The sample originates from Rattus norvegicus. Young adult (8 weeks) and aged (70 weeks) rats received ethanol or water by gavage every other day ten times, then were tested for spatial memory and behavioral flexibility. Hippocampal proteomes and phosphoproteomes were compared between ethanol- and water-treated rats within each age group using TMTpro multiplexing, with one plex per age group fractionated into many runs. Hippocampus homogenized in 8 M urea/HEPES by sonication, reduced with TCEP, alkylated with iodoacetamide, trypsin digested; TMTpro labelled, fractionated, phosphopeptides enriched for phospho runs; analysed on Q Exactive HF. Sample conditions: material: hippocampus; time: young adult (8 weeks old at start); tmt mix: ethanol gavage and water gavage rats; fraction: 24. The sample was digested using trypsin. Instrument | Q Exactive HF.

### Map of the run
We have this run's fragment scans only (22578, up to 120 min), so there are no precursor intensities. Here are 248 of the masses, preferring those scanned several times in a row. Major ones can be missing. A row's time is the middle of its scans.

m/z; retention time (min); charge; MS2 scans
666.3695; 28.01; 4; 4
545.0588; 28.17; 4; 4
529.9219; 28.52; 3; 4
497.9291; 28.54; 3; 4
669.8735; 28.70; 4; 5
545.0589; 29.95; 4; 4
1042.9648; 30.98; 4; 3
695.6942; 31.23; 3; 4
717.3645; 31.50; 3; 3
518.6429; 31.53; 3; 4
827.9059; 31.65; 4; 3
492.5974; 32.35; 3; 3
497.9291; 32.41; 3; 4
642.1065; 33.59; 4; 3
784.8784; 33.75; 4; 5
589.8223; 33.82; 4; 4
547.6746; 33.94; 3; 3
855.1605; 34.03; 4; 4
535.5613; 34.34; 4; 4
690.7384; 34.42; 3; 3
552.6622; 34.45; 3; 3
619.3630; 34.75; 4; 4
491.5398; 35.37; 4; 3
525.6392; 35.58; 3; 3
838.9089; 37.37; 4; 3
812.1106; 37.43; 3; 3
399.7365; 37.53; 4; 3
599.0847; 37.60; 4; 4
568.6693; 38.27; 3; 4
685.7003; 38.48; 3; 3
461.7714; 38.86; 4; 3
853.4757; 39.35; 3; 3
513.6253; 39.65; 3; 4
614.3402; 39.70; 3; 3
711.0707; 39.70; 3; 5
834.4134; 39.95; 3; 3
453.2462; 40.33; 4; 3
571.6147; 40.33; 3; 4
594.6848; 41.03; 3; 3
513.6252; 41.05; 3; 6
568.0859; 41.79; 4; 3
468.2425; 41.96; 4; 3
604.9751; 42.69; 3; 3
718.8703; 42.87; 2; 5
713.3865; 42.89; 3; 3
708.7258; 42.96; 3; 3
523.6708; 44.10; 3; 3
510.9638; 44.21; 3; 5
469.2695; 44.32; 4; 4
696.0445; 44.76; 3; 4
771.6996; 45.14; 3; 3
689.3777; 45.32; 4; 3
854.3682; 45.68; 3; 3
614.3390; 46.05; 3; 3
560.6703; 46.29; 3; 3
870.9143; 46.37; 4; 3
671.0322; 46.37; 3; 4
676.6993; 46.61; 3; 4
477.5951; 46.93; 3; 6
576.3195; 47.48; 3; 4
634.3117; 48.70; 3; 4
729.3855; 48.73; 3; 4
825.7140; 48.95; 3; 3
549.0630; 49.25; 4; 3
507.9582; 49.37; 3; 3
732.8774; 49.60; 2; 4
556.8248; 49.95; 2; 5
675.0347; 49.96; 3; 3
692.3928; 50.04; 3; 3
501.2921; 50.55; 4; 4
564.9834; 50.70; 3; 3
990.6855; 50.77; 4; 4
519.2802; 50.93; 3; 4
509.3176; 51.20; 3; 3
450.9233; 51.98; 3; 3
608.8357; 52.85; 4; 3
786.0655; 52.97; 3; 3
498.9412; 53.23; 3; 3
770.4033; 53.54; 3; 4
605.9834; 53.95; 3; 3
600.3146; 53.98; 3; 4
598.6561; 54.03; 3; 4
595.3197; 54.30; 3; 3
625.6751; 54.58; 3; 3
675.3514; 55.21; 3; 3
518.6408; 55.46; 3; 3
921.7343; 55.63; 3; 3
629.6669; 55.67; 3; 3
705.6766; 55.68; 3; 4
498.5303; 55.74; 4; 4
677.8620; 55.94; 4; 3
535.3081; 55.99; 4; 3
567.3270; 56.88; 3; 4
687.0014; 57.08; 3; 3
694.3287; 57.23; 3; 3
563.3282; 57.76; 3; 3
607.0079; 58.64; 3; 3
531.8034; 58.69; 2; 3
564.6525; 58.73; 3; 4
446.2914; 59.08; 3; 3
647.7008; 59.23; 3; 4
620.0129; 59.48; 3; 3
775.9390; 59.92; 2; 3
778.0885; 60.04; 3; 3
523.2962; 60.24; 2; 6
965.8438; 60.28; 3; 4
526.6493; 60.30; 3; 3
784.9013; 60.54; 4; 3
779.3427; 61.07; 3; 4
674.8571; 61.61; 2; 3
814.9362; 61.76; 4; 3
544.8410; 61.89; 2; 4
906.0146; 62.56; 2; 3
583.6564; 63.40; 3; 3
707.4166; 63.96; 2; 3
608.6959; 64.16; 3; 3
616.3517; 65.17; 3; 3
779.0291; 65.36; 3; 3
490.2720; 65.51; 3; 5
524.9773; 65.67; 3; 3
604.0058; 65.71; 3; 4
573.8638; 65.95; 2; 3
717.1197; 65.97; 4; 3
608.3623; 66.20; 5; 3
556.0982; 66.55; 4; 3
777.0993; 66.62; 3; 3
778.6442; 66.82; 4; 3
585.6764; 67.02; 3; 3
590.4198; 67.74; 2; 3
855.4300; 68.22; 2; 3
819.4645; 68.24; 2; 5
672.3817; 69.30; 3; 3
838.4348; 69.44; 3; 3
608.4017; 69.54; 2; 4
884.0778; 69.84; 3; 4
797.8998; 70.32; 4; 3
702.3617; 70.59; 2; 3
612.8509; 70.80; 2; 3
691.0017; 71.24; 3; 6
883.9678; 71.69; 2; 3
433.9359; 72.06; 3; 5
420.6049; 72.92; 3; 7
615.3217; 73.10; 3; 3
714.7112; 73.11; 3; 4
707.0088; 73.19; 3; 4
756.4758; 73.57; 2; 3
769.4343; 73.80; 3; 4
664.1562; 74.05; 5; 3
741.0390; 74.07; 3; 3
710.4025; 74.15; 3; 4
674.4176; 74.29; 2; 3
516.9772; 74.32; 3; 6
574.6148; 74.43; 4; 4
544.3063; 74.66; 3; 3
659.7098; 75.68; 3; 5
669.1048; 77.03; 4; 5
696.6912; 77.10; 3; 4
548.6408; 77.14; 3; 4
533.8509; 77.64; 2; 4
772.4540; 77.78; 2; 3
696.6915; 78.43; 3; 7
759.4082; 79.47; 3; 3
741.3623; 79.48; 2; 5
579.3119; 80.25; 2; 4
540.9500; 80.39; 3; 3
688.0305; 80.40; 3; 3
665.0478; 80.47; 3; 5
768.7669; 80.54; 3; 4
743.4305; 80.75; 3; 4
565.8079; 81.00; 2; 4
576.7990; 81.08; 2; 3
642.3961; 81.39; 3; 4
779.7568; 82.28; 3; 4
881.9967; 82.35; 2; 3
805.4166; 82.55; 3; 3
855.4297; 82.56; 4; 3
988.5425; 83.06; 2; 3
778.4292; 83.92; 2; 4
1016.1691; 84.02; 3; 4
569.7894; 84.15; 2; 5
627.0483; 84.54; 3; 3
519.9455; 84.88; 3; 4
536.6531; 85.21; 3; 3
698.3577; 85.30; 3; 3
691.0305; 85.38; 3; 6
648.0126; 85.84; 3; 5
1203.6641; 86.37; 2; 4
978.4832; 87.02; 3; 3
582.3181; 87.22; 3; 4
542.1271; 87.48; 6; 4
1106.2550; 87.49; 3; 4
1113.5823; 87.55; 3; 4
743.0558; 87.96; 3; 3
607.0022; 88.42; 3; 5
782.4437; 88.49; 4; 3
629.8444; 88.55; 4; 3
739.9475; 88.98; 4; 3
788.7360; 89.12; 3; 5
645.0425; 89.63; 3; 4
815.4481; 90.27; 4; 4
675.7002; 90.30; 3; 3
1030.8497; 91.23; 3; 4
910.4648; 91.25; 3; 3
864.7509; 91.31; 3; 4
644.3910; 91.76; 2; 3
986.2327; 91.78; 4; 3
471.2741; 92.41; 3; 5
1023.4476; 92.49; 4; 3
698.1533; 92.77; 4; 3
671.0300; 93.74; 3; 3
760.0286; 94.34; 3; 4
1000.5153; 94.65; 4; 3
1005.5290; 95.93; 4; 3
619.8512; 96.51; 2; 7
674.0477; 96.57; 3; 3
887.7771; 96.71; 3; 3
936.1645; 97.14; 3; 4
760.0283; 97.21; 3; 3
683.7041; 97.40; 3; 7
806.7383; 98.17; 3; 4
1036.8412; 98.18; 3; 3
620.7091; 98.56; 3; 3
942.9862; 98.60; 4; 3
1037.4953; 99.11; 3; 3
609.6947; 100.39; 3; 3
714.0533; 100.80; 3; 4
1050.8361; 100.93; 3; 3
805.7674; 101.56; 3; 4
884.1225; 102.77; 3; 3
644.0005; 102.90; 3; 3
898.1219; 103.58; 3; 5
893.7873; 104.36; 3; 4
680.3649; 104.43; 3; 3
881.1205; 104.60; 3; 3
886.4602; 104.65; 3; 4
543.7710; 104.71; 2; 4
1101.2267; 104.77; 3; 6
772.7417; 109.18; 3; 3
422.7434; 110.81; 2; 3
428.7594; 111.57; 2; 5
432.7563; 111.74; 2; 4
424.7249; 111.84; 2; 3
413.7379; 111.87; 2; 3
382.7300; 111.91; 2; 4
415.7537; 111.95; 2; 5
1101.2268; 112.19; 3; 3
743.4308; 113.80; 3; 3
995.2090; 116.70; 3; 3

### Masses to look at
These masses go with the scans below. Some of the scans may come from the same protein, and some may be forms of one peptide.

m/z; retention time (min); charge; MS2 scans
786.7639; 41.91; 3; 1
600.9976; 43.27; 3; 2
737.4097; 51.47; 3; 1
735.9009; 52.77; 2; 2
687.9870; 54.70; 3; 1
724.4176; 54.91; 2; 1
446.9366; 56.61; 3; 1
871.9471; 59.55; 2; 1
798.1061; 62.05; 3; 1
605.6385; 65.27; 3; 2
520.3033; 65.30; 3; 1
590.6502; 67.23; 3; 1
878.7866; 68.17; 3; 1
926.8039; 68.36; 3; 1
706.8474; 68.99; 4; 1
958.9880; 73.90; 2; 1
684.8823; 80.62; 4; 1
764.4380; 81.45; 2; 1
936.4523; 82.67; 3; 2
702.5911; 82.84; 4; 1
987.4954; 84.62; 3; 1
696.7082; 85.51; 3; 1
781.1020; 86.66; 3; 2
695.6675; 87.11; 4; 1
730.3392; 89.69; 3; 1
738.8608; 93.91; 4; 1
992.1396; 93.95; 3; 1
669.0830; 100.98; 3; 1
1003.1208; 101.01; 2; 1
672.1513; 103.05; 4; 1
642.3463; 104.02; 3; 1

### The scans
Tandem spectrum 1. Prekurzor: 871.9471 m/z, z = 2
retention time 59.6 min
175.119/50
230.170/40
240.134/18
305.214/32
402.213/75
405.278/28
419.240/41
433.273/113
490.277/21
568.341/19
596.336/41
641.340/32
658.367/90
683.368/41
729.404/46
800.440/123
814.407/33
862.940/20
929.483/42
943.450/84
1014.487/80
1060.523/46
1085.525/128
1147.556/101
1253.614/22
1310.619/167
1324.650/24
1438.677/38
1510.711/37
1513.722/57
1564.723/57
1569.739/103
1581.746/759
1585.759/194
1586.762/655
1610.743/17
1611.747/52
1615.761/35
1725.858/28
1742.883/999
Peaks accounted for: 175.12 y1; 419.24 y3; 490.28 y4; 658.37 y6; 729.40 y7; 800.44 y8; 929.48 y9; 1060.52 y10; 1147.56 y11; 1310.62 y12; 433.27 b1; 596.34 b2; 683.37 b3; 814.41 b4; 943.45 b5; 1014.49 b6; 1085.53 b7; 1253.61 b9; 1324.65 b10; 402.21 y3-NH3; 641.34 y6-NH3; 405.28 a1; 568.34 a2; 862.94 precursor-H2O++; 1742.88 precursor; 240.13 internal AAP; 305.21 cleaved tag
Ranking:
1. (tmtpro)-QYSMEAAPAAPFR | 99%

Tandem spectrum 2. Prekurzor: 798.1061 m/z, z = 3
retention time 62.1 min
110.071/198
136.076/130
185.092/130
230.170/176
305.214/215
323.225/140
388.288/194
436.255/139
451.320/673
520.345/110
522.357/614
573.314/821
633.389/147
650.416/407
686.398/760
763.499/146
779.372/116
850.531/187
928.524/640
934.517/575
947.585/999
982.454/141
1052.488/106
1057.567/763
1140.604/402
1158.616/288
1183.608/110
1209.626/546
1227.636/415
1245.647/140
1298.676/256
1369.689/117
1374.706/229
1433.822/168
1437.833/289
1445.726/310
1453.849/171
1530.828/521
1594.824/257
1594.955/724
Peaks accounted for: 451.32 y1; 522.36 y2; 650.42 y3; 763.50 y4; 850.53 y5; 947.59 y6; 436.26 b1; 573.31 b2; 686.40 b3; 928.52 b5; 1057.57 b6; 1158.62 b7; 1245.65 b8; 1445.73 b10; 633.39 y3-NH3; 1140.60 b7-H2O; 1227.64 b8-H2O; 1298.68 b9-H2O; 185.09 internal PS; 110.07 H immonium; 305.21 cleaved tag
Ranking:
1. (tmtpro)-MHILEETSAEPSLQAK(tmtpro) | 99%

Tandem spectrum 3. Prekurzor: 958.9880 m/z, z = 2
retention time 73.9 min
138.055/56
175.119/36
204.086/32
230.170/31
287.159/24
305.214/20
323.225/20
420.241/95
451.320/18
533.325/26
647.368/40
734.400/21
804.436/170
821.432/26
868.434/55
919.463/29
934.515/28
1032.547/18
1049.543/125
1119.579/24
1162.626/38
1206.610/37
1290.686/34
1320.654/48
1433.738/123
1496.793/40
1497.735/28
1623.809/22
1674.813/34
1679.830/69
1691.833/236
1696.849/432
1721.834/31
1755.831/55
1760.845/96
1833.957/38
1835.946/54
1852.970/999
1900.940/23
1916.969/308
Peaks accounted for: 175.12 y1; 868.43 y7; 1497.74 y13; 420.24 b1; 533.33 b2; 647.37 b3; 734.40 b4; 821.43 b5; 934.52 b6; 1049.54 b7; 1162.63 b8; 1290.69 b9; 804.44 y7-CH4SO; 919.46 y8-CH4SO; 1032.55 y9-CH4SO; 1119.58 y10-CH4SO; 1206.61 y11-CH4SO; 1320.65 y12-CH4SO; 1433.74 y13-CH4SO; 1916.97 precursor; 305.21 cleaved tag
Ranking:
1. (tmtpro)-DLNSSIDLQSFM(ox)AR | 99%

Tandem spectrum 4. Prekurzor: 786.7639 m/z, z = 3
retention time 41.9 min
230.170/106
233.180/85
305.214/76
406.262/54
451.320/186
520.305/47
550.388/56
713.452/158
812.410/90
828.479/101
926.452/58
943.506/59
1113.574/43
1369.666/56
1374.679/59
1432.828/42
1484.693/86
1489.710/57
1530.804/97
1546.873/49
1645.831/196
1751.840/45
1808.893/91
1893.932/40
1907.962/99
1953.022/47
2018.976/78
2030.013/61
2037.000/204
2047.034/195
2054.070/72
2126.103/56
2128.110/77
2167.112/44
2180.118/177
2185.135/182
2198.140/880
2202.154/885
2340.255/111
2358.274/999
Peaks accounted for: 451.32 y1; 550.39 y2; 713.45 y3; 828.48 y4; 943.51 y5; 1432.83 y7; 1546.87 y8; 1953.02 y11; 406.26 b1; 520.31 b2; 812.41 b4; 926.45 b5; 1530.80 b8; 1645.83 b9; 1808.89 b10; 1907.96 b11; 2358.27 precursor; 305.21 cleaved tag
Ranking:
1. (tmtpro)-TNYENGK(tmtpro)DDYVK(tmtpro) | 99%

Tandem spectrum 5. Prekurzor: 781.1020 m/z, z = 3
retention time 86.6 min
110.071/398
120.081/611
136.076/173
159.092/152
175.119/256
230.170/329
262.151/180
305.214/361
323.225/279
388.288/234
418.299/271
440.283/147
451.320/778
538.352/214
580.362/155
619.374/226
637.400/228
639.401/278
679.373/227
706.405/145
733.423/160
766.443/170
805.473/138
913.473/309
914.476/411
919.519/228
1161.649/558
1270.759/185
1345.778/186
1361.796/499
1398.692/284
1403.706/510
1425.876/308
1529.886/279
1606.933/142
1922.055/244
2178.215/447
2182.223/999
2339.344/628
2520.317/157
Peaks accounted for: 451.32 y1; 637.40 y2; 766.44 y3; 619.37 b3; 706.41 b4; 805.47 b5; 919.52 b6; 1161.65 b8; 159.09 W immonium; 305.21 cleaved tag
Ranking:
1. (tmtpro)-NTVSVNLELTAEEWK(tmtpro) | 99%

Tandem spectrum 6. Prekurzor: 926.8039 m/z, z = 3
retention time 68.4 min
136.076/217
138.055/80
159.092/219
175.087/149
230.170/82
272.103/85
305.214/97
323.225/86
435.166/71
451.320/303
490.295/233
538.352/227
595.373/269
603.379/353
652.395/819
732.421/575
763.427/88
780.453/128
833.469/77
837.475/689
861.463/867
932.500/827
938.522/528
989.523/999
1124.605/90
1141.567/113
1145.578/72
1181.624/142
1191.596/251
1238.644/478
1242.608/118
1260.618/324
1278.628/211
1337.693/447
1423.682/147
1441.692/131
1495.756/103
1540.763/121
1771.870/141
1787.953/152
Peaks accounted for: 451.32 y1; 538.35 y2; 595.37 y3; 652.40 y4; 780.45 y5; 837.48 y6; 938.52 y7; 1124.61 y8; 1181.62 y9; 1238.64 y10; 490.30 b2; 603.38 b3; 732.42 b4; 861.46 b5; 932.50 b6; 989.52 b7; 1191.60 b8; 1278.63 b9; 1441.69 b10; 1540.76 b11; 763.43 y5-NH3; 1771.87 y14-H2O; 1260.62 b9-H2O; 1423.68 b10-H2O; 833.47 a5; 136.08 Y immonium; 159.09 W immonium; 305.21 cleaved tag
Ranking:
1. (tmtpro)-GQIEEAGW(ox)SYVGGWTGQGGSK(tmtpro) | 90%

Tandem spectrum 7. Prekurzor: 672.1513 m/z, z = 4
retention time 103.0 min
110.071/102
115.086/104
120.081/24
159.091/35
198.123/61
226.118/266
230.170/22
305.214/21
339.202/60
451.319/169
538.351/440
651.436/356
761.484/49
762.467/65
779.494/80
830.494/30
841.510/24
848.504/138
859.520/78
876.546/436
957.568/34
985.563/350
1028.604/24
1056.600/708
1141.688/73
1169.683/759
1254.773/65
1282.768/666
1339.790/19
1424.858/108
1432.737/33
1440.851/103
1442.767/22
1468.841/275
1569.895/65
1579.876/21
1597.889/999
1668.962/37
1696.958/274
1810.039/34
Peaks accounted for: 451.32 y1; 538.35 y2; 651.44 y3; 779.49 y4; 876.55 y5; 848.50 b5; 985.56 b6; 1056.60 b7; 1169.68 b8; 1282.77 b9; 1468.84 b10; 1597.89 b11; 1696.96 b12; 1810.04 b13; 761.48 y4-H2O; 762.47 y4-NH3; 859.52 y5-NH3; 830.49 b5-H2O; 1579.88 b11-H2O; 957.57 a6; 1028.60 a7; 1141.69 a8; 1254.77 a9; 1440.85 a10; 1569.90 a11; 1668.96 a12; 198.12 internal PQ-CO; 226.12 internal PQ; 339.20 internal LPQ; 110.07 H immonium; 159.09 W immonium; 305.21 cleaved tag
Ranking:
1. (tmtpro)-ELSTLHALLWEVLPQLSK(tmtpro) | 99%

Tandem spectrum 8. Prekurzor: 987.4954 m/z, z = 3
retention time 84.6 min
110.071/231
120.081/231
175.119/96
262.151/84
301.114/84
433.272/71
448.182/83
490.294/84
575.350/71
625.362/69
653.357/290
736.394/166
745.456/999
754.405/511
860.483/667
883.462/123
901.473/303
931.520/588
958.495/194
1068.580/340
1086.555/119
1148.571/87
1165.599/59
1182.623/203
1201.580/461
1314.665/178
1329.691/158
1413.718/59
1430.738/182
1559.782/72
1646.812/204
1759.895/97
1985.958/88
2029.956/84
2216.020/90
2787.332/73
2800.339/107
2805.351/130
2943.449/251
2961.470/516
Peaks accounted for: -
Ranking: unassigned

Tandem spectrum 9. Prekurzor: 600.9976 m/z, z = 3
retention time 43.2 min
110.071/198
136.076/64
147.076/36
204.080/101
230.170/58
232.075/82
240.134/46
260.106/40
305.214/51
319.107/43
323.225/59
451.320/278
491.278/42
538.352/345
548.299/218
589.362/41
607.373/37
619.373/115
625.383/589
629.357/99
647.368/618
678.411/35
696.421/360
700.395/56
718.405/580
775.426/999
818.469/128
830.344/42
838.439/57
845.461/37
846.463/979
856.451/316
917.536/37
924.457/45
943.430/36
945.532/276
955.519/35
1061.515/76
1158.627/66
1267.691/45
Peaks accounted for: 451.32 y1; 538.35 y2; 625.38 y3; 696.42 y4; 856.45 y5; 955.52 y6; 491.28 b2; 548.30 b3; 647.37 b4; 718.41 b5; 775.43 b6; 846.46 b7; 945.53 b8; 607.37 y3-H2O; 678.41 y4-H2O; 838.44 y5-H2O; 629.36 b4-H2O; 700.40 b5-H2O; 619.37 a4; 818.47 a7; 917.54 a8; 204.08 internal C(cam)A-CO; 232.08 internal C(cam)A; 260.11 internal VC(cam); 319.11 internal C(cam)AS; 305.21 cleaved tag
Ranking:
1. (tmtpro)-GEGVAGAVC(cam)ASSK(tmtpro) | 99%

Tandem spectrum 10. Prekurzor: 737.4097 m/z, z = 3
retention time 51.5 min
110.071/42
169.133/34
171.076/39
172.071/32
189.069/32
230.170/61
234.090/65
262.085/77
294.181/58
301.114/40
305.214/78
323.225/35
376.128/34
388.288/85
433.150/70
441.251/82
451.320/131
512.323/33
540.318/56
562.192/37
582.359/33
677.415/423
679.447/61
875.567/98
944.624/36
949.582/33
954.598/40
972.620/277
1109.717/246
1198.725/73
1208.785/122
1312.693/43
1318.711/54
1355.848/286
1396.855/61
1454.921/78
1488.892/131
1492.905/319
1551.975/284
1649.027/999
Peaks accounted for: 451.32 y1; 677.42 y3; 1109.72 y4; 1208.79 y5; 1355.85 y6; 1454.92 y7; 1551.98 y8; 1649.03 y9; 262.09 b2; 376.13 b3; 433.15 b4; 562.19 b5; 234.09 a2; 172.07 internal NG; 294.18 internal PPV; 301.11 internal NGE; 441.25 internal PPVF; 540.32 internal PPVFV; 679.45 internal FVK(tmtpro); 875.57 internal PVFVK(tmtpro); 972.62 internal PPVFVK(tmtpro); 305.21 cleaved tag
Ranking:
1. C(cam)TNGEPPVFVK(tmtpro)PEK(tmtpro) | 99%

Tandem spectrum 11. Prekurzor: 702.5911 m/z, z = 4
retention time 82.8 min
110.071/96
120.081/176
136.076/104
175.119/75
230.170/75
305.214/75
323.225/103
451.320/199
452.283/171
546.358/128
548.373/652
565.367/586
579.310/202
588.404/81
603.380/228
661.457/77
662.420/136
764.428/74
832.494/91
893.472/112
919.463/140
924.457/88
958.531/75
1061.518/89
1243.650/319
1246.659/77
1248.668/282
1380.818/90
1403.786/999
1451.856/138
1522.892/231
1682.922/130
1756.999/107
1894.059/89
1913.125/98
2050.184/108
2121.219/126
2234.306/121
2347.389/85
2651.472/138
Peaks accounted for: 175.12 y1; 764.43 y6; 924.46 y7; 1061.52 y8; 579.31 b2; 919.46 b5; 110.07 H immonium; 120.08 F immonium; 136.08 Y immonium; 305.21 cleaved tag
Ranking:
1. (tmtpro)-Q(-nh3)YPWGVAEVENGEHC(cam)DFTILR | 35%

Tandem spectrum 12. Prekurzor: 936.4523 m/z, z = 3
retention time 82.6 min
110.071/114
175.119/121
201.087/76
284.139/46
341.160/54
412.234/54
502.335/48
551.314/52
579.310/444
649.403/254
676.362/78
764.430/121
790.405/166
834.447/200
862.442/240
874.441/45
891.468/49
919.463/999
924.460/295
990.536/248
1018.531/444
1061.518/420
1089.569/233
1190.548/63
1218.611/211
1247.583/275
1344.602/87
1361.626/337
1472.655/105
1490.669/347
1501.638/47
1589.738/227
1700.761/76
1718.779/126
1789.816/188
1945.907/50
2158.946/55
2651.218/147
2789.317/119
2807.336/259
Peaks accounted for: 175.12 y1; 502.34 y4; 649.40 y5; 764.43 y6; 924.46 y7; 1061.52 y8; 1247.58 y10; 1361.63 y11; 1490.67 y12; 1589.74 y13; 1718.78 y14; 1789.82 y15; 1945.91 y17; 579.31 b2; 676.36 b3; 862.44 b4; 919.46 b5; 1018.53 b6; 1089.57 b7; 1218.61 b8; 2158.95 b16; 1344.60 y11-NH3; 1472.66 y12-H2O; 1700.76 y14-H2O; 551.31 a2; 834.45 a4; 891.47 a5; 990.54 a6; 2807.34 precursor; 201.09 internal AE; 284.14 internal PW; 341.16 internal PWG; 110.07 H immonium
Ranking:
1. (tmtpro)-Q(-nh3)YPWGVAEVENGEHC(cam)DFTILR | 75%

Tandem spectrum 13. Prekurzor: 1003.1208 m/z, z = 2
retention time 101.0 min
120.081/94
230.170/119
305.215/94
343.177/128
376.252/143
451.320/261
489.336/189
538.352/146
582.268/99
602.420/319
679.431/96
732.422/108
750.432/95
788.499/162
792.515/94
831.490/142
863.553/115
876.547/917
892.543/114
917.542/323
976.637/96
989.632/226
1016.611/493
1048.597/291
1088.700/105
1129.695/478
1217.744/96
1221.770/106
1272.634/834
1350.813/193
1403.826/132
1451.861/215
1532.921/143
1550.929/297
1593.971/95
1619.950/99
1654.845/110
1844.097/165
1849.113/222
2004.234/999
Against scan 7, the neutral mass is about 680.35 Da lighter. Recurring here: scan 7's y1, y2 and y5. Moved by the same mass: scan 7's b7 to 376.25 (b1 here), b8 to 489.34 (b2 here), b9 to 602.42 (b3 here), b10 to 788.50 (b4 here), b11 to 917.54 (b5 here).
Peaks accounted for: 451.32 y1; 538.35 y2; 876.55 y5; 989.63 y6; 1088.70 y7; 1217.74 y8; 1403.83 y9; 376.25 b1; 489.34 b2; 602.42 b3; 788.50 b4; 917.54 b5; 1016.61 b6; 1129.70 b7; 305.22 cleaved tag
Ranking:
1. (tmtpro)-ALLWEVLPQLSK(tmtpro) | 99%

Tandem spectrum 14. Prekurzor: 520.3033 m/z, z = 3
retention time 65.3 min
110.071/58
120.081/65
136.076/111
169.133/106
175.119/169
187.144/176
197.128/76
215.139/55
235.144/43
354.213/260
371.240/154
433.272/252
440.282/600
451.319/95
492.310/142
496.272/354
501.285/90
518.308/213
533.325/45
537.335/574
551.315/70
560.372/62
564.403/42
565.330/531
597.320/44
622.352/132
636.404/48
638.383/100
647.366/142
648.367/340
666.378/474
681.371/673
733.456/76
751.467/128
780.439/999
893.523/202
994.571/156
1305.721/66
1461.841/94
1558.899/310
Peaks accounted for: 175.12 y1; 371.24 y3; 518.31 y4; 681.37 y5; 780.44 y6; 893.52 y7; 994.57 y8; 565.33 b2; 666.38 b3; 354.21 y3-NH3; 501.29 y4-NH3; 648.37 b3-H2O; 537.34 a2; 638.38 a3; 1558.90 precursor; 169.13 internal PV-CO; 187.14 internal TI-CO; 197.13 internal PV; 215.14 internal TI; 120.08 F immonium; 136.08 Y immonium
Ranking:
1. (tmtpro)-PYTIVYFPVR | 99%

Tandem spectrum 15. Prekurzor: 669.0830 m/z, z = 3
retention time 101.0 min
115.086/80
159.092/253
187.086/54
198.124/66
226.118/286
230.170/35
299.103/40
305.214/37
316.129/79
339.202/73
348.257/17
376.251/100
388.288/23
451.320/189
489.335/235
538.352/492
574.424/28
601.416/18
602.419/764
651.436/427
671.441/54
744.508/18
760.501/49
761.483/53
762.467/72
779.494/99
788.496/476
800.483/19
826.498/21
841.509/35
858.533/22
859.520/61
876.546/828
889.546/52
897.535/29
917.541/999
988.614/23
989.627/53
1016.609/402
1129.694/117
The same neutral mass as scan 13, in a different charge state and at about the same time. Shared peaks include scan 13's b4, b5, b6, b7, y1, y2, y5 and y6.
Peaks accounted for: 451.32 y1; 538.35 y2; 651.44 y3; 779.49 y4; 876.55 y5; 989.63 y6; 376.25 b1; 489.34 b2; 602.42 b3; 788.50 b4; 917.54 b5; 1016.61 b6; 1129.69 b7; 761.48 y4-H2O; 762.47 y4-NH3; 858.53 y5-H2O; 859.52 y5-NH3; 348.26 a1; 574.42 a3; 760.50 a4; 889.55 a5; 988.61 a6; 198.12 internal PQ-CO; 226.12 internal PQ; 316.13 internal WE; 339.20 internal LPQ; 159.09 W immonium; 305.21 cleaved tag
Ranking:
1. (tmtpro)-ALLWEVLPQLSK(tmtpro) | 99%

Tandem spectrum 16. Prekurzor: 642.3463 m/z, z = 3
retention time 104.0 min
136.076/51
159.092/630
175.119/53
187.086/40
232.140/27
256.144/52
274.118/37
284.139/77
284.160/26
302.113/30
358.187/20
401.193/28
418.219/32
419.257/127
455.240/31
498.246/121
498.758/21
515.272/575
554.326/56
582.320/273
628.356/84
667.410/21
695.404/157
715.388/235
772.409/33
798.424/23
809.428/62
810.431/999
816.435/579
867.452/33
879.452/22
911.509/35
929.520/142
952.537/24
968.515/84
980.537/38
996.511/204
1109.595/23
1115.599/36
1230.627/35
Peaks accounted for: 175.12 y1; 232.14 y2; 418.22 y3; 515.27 y4; 628.36 y5; 715.39 y6; 816.44 y7; 929.52 y8; 1115.60 y9; 1230.63 y10; 419.26 b1; 582.32 b2; 695.40 b3; 810.43 b4; 996.51 b5; 1109.60 b6; 401.19 y3-NH3; 498.25 y4-NH3; 798.42 y7-H2O; 911.51 y8-H2O; 554.33 a2; 667.41 a3; 968.52 a5; 256.14 internal PW-CO; 274.12 internal DW-CO; 284.14 internal PW; 302.11 internal DW; 136.08 Y immonium; 159.09 W immonium
Ranking:
1. (tmtpro)-NYLDWLTSIPWGR | 99%

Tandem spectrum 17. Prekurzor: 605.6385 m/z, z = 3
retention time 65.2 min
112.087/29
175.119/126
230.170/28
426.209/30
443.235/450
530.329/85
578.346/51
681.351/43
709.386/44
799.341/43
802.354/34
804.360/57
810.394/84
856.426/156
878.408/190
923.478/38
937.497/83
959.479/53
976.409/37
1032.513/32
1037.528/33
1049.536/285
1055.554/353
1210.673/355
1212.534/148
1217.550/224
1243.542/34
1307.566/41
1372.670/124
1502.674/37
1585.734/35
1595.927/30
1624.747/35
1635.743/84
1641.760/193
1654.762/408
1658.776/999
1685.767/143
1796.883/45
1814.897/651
Peaks accounted for: 175.12 y1; 443.24 y5; 856.43 y9; 578.35 b3; 709.39 b4; 959.48 b6; 1372.67 b10; 426.21 y5-NH3; 976.41 y10-NH3; 1307.57 y13-NH3; 1814.90 precursor; 112.09 R-NH3 immonium
Ranking:
1. (tmtpro)-SVSMLDLQGDGPGGR and a sodium ion in place of a proton (+21.982 Da), position not fixed by the fragments | 40%

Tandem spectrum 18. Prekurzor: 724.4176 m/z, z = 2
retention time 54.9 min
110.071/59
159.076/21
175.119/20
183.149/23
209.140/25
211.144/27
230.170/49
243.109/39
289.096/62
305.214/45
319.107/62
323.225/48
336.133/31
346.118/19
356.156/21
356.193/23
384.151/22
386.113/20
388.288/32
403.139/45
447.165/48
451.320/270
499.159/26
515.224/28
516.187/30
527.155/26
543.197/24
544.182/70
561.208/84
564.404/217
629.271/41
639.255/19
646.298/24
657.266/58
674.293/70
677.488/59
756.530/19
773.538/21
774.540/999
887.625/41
Peaks accounted for: 451.32 y1; 564.40 y2; 677.49 y3; 774.54 y4; 887.63 y5; 159.08 b2; 319.11 b3; 447.17 b4; 561.21 b5; 674.29 b6; 756.53 y4-H2O; 543.20 b5-H2O; 544.18 b5-NH3; 657.27 b6-NH3; 646.30 a6; 183.15 internal IP-CO; 211.14 internal IP; 243.11 internal QN; 289.10 internal C(cam)Q; 346.12 internal GC(cam)Q; 356.19 internal QNI; 403.14 internal C(cam)QN; 305.21 cleaved tag
Ranking:
1. TGC(cam)QNIPIIK(tmtpro) | 99%

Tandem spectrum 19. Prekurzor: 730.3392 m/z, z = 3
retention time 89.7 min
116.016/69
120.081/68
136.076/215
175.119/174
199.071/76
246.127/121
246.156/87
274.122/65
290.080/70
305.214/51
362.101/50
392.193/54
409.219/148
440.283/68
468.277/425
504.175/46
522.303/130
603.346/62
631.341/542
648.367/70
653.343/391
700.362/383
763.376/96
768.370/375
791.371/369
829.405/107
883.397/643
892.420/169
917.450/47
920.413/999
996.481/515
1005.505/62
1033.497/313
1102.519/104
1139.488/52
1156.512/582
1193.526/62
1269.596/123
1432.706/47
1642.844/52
Peaks accounted for: 175.12 y1; 246.16 y2; 409.22 y3; 522.30 y4; 653.34 y5; 768.37 y6; 883.40 y7; 996.48 y8; 1156.51 y9; 1269.60 y10; 468.28 b1; 631.34 b2; 791.37 b3; 920.41 b4; 1033.50 b5; 1193.53 b6; 392.19 y3-NH3; 1139.49 y9-NH3; 440.28 a1; 603.35 a2; 763.38 a3; 892.42 a4; 1005.51 a5; 246.13 internal LC(cam)-CO; 274.12 internal LC(cam); 290.08 internal C(cam)E; 362.10 internal DDM; 504.18 internal C(cam)LDD; 136.08 Y immonium; 305.21 cleaved tag
Ranking:
1. (tmtpro)-YYC(cam)ELC(cam)LDDMLYAR | 99%

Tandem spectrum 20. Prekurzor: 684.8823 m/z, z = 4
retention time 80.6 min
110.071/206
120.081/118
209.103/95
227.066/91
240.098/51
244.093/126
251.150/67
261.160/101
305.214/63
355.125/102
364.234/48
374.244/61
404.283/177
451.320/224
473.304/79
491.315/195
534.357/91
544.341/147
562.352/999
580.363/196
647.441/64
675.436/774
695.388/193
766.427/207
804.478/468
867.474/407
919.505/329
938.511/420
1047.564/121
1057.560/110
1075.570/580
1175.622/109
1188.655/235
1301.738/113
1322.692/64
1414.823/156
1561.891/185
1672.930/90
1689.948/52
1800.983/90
Peaks accounted for: 451.32 y1; 580.36 y2; 695.39 y3; 766.43 y4; 867.47 y5; 938.51 y6; 1075.57 y7; 1188.66 y8; 1301.74 y9; 1414.82 y10; 1561.89 y11; 1689.95 y12; 404.28 b1; 491.32 b2; 562.35 b3; 675.44 b4; 804.48 b5; 919.51 b6; 1047.56 b7; 1175.62 b8; 1322.69 b9; 1057.56 y7-H2O; 1672.93 y12-NH3; 1800.98 y13-NH3; 473.30 b2-H2O; 544.34 b3-H2O; 534.36 a3; 647.44 a4; 209.10 internal HA; 244.09 internal DQ; 251.15 internal IH; 261.16 internal FL; 364.23 internal IIH; 374.24 internal FLI; 110.07 H immonium; 120.08 F immonium; 305.21 cleaved tag
Ranking:
1. (tmtpro)-VSALEDQQFLIIHATADEK(tmtpro) | 99%

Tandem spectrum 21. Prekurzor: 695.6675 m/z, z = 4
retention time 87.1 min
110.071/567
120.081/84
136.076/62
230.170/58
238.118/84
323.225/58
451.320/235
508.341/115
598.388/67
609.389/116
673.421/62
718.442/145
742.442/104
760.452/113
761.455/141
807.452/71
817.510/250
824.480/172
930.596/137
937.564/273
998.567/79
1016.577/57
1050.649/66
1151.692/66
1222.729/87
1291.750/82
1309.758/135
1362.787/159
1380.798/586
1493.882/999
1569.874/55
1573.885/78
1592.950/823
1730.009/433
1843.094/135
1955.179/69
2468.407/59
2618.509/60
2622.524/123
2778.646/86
Peaks accounted for: 451.32 y1; 508.34 y2; 609.39 y3; 824.48 y5; 937.56 y6; 1050.65 y7; 1151.69 b5; 1222.73 b6; 1309.76 b7; 1380.80 b8; 1493.88 b9; 1592.95 b10; 1730.01 b11; 1843.09 b12; 807.45 y5-NH3; 1291.75 b7-H2O; 1362.79 b8-H2O; 110.07 H immonium
Ranking:
1. (tmtpro)-GK(tmtpro)EEVASALVHILQSTGK(tmtpro) | 99%

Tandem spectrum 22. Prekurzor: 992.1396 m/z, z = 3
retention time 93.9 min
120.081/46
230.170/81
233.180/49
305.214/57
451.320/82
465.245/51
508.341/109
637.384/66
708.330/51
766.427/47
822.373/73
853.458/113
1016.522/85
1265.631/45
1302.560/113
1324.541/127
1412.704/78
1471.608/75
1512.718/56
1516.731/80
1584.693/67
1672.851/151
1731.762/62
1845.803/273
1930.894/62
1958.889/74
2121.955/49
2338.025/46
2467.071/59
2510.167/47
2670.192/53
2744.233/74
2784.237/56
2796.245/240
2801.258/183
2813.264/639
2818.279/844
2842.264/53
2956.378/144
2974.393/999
Peaks accounted for: 451.32 y1; 508.34 y2; 637.38 y3; 766.43 y4; 853.46 y5; 1016.52 y6; 2510.17 y18; 465.25 b1; 708.33 b3; 822.37 b4; 1324.54 b8; 1471.61 b9; 1584.69 b10; 1731.76 b11; 1845.80 b12; 1958.89 b13; 2121.96 b14; 2338.03 b16; 2467.07 b17; 1930.89 a13; 2974.39 precursor; 120.08 F immonium; 305.21 cleaved tag
Ranking:
1. (tmtpro)-C(cam)NENYTTDFIFNLYSEEGK(tmtpro) with a sodium ion in place of a proton (+21.982 Da) (unlocalised) | 90%

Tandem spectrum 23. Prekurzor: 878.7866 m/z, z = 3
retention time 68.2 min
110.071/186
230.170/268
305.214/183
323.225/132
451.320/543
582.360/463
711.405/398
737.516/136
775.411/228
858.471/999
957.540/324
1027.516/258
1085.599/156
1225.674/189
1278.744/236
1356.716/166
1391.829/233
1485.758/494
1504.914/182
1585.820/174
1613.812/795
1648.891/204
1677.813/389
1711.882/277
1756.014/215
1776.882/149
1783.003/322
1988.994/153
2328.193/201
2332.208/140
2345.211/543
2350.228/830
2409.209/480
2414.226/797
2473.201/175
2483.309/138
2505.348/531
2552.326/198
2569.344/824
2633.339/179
Peaks accounted for: 451.32 y1; 582.36 y2; 711.41 y3; 858.47 y4; 957.54 y5; 1085.60 y6; 737.52 b1; 1677.81 b8; 1776.88 b9; 1356.72 b6-CH4SO; 1485.76 b7-CH4SO; 1613.81 b8-CH4SO; 1988.99 b11-CH4SO; 305.21 cleaved tag
Ranking:
1. (tmtpro)-K(tmtpro)MEM(ox)EM(ox)EQVFEMK(tmtpro) | 50%
2. (tmtpro)-K(tmtpro)M(ox)EM(ox)EMEQVFEMK(tmtpro) | 25%
3. (tmtpro)-K(tmtpro)M(ox)EMEM(ox)EQVFEMK(tmtpro) | 25%

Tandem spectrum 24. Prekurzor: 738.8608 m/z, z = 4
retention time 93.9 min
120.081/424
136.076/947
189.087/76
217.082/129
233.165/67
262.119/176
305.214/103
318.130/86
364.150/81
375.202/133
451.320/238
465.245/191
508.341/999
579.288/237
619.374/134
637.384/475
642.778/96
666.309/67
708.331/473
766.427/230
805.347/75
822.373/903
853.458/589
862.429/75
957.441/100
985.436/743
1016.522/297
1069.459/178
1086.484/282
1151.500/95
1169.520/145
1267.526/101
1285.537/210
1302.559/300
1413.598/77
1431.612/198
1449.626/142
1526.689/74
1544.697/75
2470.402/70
Against scan 22, this peptide measures about 21.98 Da lighter. Shared peaks include that scan's b3, b4, y1, y2, y3, y4, y5 and y6. Moved by the same mass: that scan's b8 to 1302.56, b9 to 1449.63.
Peaks accounted for: 451.32 y1; 508.34 y2; 637.38 y3; 766.43 y4; 853.46 y5; 1016.52 y6; 465.25 b1; 579.29 b2; 708.33 b3; 822.37 b4; 985.44 b5; 1086.48 b6; 1302.56 b8; 1449.63 b9; 619.37 y3-H2O; 375.20 y4-NH3++; 805.35 b4-NH3; 1069.46 b6-NH3; 1169.52 b7-H2O; 1285.54 b8-NH3; 1431.61 b9-H2O; 1544.70 b10-H2O; 957.44 a5; 189.09 internal TD-CO; 217.08 internal TD; 262.12 internal FN; 318.13 internal TTD; 364.15 internal TDF; 120.08 F immonium; 136.08 Y immonium; 305.21 cleaved tag
Ranking:
1. (tmtpro)-C(cam)NENYTTDFIFNLYSEEGK(tmtpro) | 99%

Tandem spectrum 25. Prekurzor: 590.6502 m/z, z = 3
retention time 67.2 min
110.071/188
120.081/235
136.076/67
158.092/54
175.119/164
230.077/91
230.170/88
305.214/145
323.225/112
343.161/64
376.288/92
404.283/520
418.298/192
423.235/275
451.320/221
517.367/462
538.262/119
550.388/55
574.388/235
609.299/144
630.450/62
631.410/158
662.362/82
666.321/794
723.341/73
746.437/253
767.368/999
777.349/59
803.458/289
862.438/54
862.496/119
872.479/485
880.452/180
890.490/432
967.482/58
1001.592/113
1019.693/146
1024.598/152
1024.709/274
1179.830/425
Peaks accounted for: 175.12 y1; 423.24 y3; 538.26 y4; 609.30 y5; 666.32 y6; 767.37 y7; 880.45 y8; 967.48 y9; 404.28 b1; 517.37 b2; 574.39 b3; 631.41 b4; 746.44 b5; 803.46 b6; 890.49 b7; 158.09 y1-NH3; 862.44 y8-H2O; 872.48 b7-H2O; 376.29 a1; 862.50 a7; 230.08 internal GGD; 343.16 internal IGGD; 120.08 F immonium; 305.21 cleaved tag
Ranking:
1. (tmtpro)-VIGGDGSLTGADTFR | 99%

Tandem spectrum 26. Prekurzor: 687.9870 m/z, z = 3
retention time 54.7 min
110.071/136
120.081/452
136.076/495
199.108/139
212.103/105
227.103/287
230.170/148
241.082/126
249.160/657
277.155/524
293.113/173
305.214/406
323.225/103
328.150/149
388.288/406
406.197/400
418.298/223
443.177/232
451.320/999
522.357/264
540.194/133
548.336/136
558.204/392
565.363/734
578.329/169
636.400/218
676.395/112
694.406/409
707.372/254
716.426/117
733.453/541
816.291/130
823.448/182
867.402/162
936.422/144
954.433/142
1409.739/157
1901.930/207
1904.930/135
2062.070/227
Peaks accounted for: 451.32 y1; 565.36 y2; 694.41 y3; 823.45 y4; 277.16 b2; 406.20 b3; 548.34 y2-NH3; 676.40 y3-H2O; 249.16 a2; 199.11 internal PE-CO; 227.10 internal PE; 293.11 internal YE; 328.15 internal PET; 443.18 internal PETD; 558.20 internal PETDD; 120.08 F immonium; 136.08 Y immonium; 305.21 cleaved tag
Ranking:
1. IYEFPETDDEEENK(tmtpro) | 90%

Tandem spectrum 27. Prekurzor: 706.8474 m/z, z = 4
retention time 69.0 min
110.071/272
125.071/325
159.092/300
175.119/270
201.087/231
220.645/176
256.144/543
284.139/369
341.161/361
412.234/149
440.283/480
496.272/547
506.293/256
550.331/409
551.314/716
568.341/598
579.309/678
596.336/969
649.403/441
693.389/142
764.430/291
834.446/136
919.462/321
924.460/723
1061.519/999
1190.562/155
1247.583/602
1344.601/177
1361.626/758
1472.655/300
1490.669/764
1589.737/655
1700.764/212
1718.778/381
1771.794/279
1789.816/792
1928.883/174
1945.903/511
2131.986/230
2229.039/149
Peaks accounted for: 175.12 y1; 649.40 y5; 764.43 y6; 924.46 y7; 1061.52 y8; 1190.56 y9; 1247.58 y10; 1361.63 y11; 1490.67 y12; 1589.74 y13; 1718.78 y14; 1789.82 y15; 1945.90 y17; 2131.99 y18; 2229.04 y19; 596.34 b2; 693.39 b3; 1344.60 y11-NH3; 1472.66 y12-H2O; 1700.76 y14-H2O; 1771.79 y15-H2O; 1928.88 y17-NH3; 579.31 b2-NH3; 919.46 b5-NH3; 568.34 a2; 201.09 internal AE; 256.14 internal PW-CO; 284.14 internal PW; 341.16 internal PWG; 110.07 H immonium; 159.09 W immonium
Ranking:
1. (tmtpro)-QYPWGVAEVENGEHC(cam)DFTILR | 99%

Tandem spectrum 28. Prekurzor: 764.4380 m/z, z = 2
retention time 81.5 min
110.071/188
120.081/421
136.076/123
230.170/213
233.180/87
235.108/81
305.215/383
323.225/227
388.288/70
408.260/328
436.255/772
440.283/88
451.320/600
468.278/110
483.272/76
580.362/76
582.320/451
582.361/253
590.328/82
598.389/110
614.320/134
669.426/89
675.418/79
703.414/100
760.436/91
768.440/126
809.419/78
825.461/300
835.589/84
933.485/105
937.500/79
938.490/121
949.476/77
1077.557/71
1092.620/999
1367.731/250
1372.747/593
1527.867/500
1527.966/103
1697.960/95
Peaks accounted for: 451.32 y1; 582.36 y2; 768.44 y3; 825.46 y4; 1092.62 y7; 436.26 b1; 590.33 b3; 703.41 b4; 760.44 b5; 1077.56 b7; 408.26 a1; 675.42 a4; 1527.87 precursor; 305.22 cleaved tag
Ranking:
1. (tmtpro)-MPGLGWMK(tmtpro) | 99%

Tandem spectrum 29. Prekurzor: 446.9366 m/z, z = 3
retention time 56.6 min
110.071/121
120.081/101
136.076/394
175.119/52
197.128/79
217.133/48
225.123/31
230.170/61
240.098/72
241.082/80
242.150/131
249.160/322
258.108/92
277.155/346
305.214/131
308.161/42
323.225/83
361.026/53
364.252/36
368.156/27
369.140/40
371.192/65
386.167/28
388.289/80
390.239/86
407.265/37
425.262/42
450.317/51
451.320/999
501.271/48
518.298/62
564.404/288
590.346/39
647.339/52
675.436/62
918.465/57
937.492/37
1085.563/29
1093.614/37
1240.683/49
Peaks accounted for: 451.32 y1; 564.40 y2; 277.16 b2; 390.24 b3; 518.30 b4; 647.34 b5; 675.44 y3-NH3; 501.27 b4-NH3; 249.16 a2; 240.10 internal QE-H2O; 242.15 internal LQ; 258.11 internal QE; 368.16 internal QEQ-H2O; 371.19 internal LQE; 386.17 internal QEQ; 136.08 Y immonium; 305.21 cleaved tag
Ranking:
1. YLLQEQLK(tmtpro) | 99%

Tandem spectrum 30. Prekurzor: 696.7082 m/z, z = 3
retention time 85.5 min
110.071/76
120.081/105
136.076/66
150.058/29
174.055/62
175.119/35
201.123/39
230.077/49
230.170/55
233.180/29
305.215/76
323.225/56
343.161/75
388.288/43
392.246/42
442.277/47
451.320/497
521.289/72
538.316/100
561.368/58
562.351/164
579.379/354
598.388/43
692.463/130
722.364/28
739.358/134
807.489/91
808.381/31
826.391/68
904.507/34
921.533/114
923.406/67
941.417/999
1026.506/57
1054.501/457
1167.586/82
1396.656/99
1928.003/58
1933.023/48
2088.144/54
Peaks accounted for: 451.32 y1; 579.38 y2; 692.46 y3; 807.49 y4; 921.53 y5; 392.25 b1; 521.29 b2; 739.36 b3; 826.39 b4; 941.42 b5; 1054.50 b6; 1167.59 b7; 1396.66 b9; 561.37 y2-H2O; 562.35 y2-NH3; 904.51 y5-NH3; 808.38 b4-H2O; 923.41 b5-H2O; 1026.51 a6; 230.08 internal ND; 343.16 internal LND; 305.22 cleaved tag
Ranking:
1. (tmtpro)-SEW(diox)SDLLNDLQK(tmtpro) | 90%

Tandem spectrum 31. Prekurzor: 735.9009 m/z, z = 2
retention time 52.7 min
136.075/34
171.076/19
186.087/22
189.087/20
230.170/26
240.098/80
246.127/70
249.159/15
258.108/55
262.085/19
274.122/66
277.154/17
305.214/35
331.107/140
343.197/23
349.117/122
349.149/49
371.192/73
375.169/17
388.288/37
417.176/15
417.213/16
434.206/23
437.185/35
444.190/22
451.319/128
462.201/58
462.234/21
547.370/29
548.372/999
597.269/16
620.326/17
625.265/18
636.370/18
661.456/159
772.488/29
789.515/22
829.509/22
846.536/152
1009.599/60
Peaks accounted for: 451.32 y1; 548.37 y2; 661.46 y3; 789.52 y4; 846.54 y5; 1009.60 y6; 189.09 b2; 349.12 b3; 462.20 b4; 625.27 b5; 772.49 y4-NH3; 829.51 y5-NH3; 171.08 b2-H2O; 331.11 b3-H2O; 444.19 b4-H2O; 434.21 a4; 597.27 a5; 186.09 internal GQ; 246.13 internal C(cam)L-CO; 249.16 internal LY-CO; 262.09 internal TC(cam); 274.12 internal C(cam)L; 277.15 internal LY; 349.15 internal YGQ; 375.17 internal TC(cam)L; 437.19 internal C(cam)LY; 462.23 internal LYGQ; 136.08 Y immonium; 305.21 cleaved tag
Ranking:
1. STC(cam)LYGQLPK(tmtpro) | 99%

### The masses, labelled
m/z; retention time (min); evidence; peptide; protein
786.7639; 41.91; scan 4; (tmtpro)-TNYENGK(tmtpro)DDYVK(tmtpro); Gstp1
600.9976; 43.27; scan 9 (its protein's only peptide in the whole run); (tmtpro)-GEGVAGAVC(cam)ASSK(tmtpro); Gba2 (rests on one peptide)
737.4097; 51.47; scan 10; C(cam)TNGEPPVFVK(tmtpro)PEK(tmtpro); Grm7
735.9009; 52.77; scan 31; STC(cam)LYGQLPK(tmtpro); Gstp1
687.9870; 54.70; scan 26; IYEFPETDDEEENK(tmtpro); Septin7
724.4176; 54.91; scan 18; TGC(cam)QNIPIIK(tmtpro); Grm7
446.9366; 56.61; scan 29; YLLQEQLK(tmtpro); Lonp1
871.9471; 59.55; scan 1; (tmtpro)-QYSMEAAPAAPFR; Syngap1
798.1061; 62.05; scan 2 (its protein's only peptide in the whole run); (tmtpro)-MHILEETSAEPSLQAK(tmtpro); Mrtfa (rests on one peptide)
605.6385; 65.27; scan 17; (tmtpro)-SVSMLDLQGDGPGGR plus a sodium ion in place of a proton (+21.982 Da), site not determined (only a guess); Syngap1, if the peptide is right
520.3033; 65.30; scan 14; (tmtpro)-PYTIVYFPVR; Gstp1
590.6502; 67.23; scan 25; (tmtpro)-VIGGDGSLTGADTFR; Pfkm
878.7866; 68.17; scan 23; (tmtpro)-K(tmtpro)MEM(ox)EM(ox)EQVFEMK(tmtpro) (site uncertain); Septin7
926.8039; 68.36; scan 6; (tmtpro)-GQIEEAGW(ox)SYVGGWTGQGGSK(tmtpro); Pfkm
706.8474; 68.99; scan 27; (tmtpro)-QYPWGVAEVENGEHC(cam)DFTILR; Septin7
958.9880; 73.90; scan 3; (tmtpro)-DLNSSIDLQSFM(ox)AR; Syngap1
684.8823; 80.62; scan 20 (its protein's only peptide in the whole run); (tmtpro)-VSALEDQQFLIIHATADEK(tmtpro); Dpp6 (rests on one peptide)
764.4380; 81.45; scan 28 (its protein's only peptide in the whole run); (tmtpro)-MPGLGWMK(tmtpro); Prune2 (rests on one peptide)
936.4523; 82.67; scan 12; (tmtpro)-Q(-nh3)YPWGVAEVENGEHC(cam)DFTILR (uncertain); Septin7, if the peptide is right
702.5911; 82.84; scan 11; (tmtpro)-Q(-nh3)YPWGVAEVENGEHC(cam)DFTILR (only a guess); Septin7, if the peptide is right
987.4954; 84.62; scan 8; unassigned; -
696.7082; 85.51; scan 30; (tmtpro)-SEW(diox)SDLLNDLQK(tmtpro); Pfkm
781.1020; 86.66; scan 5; (tmtpro)-NTVSVNLELTAEEWK(tmtpro); Kif5c
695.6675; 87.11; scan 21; (tmtpro)-GK(tmtpro)EEVASALVHILQSTGK(tmtpro); Syngap1
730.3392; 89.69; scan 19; (tmtpro)-YYC(cam)ELC(cam)LDDMLYAR; Syngap1
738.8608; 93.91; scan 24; (tmtpro)-C(cam)NENYTTDFIFNLYSEEGK(tmtpro); Pfkm
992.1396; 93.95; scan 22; (tmtpro)-C(cam)NENYTTDFIFNLYSEEGK(tmtpro) with a sodium ion in place of a proton (+21.982 Da); the site is not settled; Pfkm
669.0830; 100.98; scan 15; (tmtpro)-ALLWEVLPQLSK(tmtpro); Syngap1
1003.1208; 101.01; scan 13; (tmtpro)-ALLWEVLPQLSK(tmtpro); Syngap1
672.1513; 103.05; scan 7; (tmtpro)-ELSTLHALLWEVLPQLSK(tmtpro); Syngap1
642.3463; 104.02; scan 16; (tmtpro)-NYLDWLTSIPWGR; Lonp1

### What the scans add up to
- Scans 1, 3, 7, 13, 15, 19 and 21: 6 peptides of Ras/Rap GTPase-activating protein SynGAP (Syngap1, Q9QUH6). These scans cover residues 115-127, 280-293, 443-460, 688-705 and 762-775 of its 1308 residues. Scan 17 may belong here too.
- Scans 4, 14 and 31: 3 peptides of Glutathione S-transferase P (Gstp1, P04906). These scans cover residues 3-12, 46-55 and 110-121 of its 210 residues.
- Scans 6, 22, 24, 25 and 30: 4 peptides of ATP-dependent 6-phosphofructokinase, muscle type (Pfkm, P47858). These scans cover residues 115-141, 446-466 and 631-649 of its 780 residues.
- Scans 10 and 18: 2 peptides of Metabotropic glutamate receptor 7 (Grm7, P35400). These scans cover residues 136-149 and 574-583 of its 915 residues.
- Scans 16 and 29: 2 peptides of Lon protease homolog, mitochondrial (Lonp1, Q924S5). These scans cover residues 384-391 and 450-462 of its 950 residues.
- Scans 23, 26 and 27: 3 peptides of Septin-7 (Septin7, Q9WVC0). These scans cover residues 221-234, 265-285 and 351-363 of its 436 residues. Scans 11 and 12 may belong here too.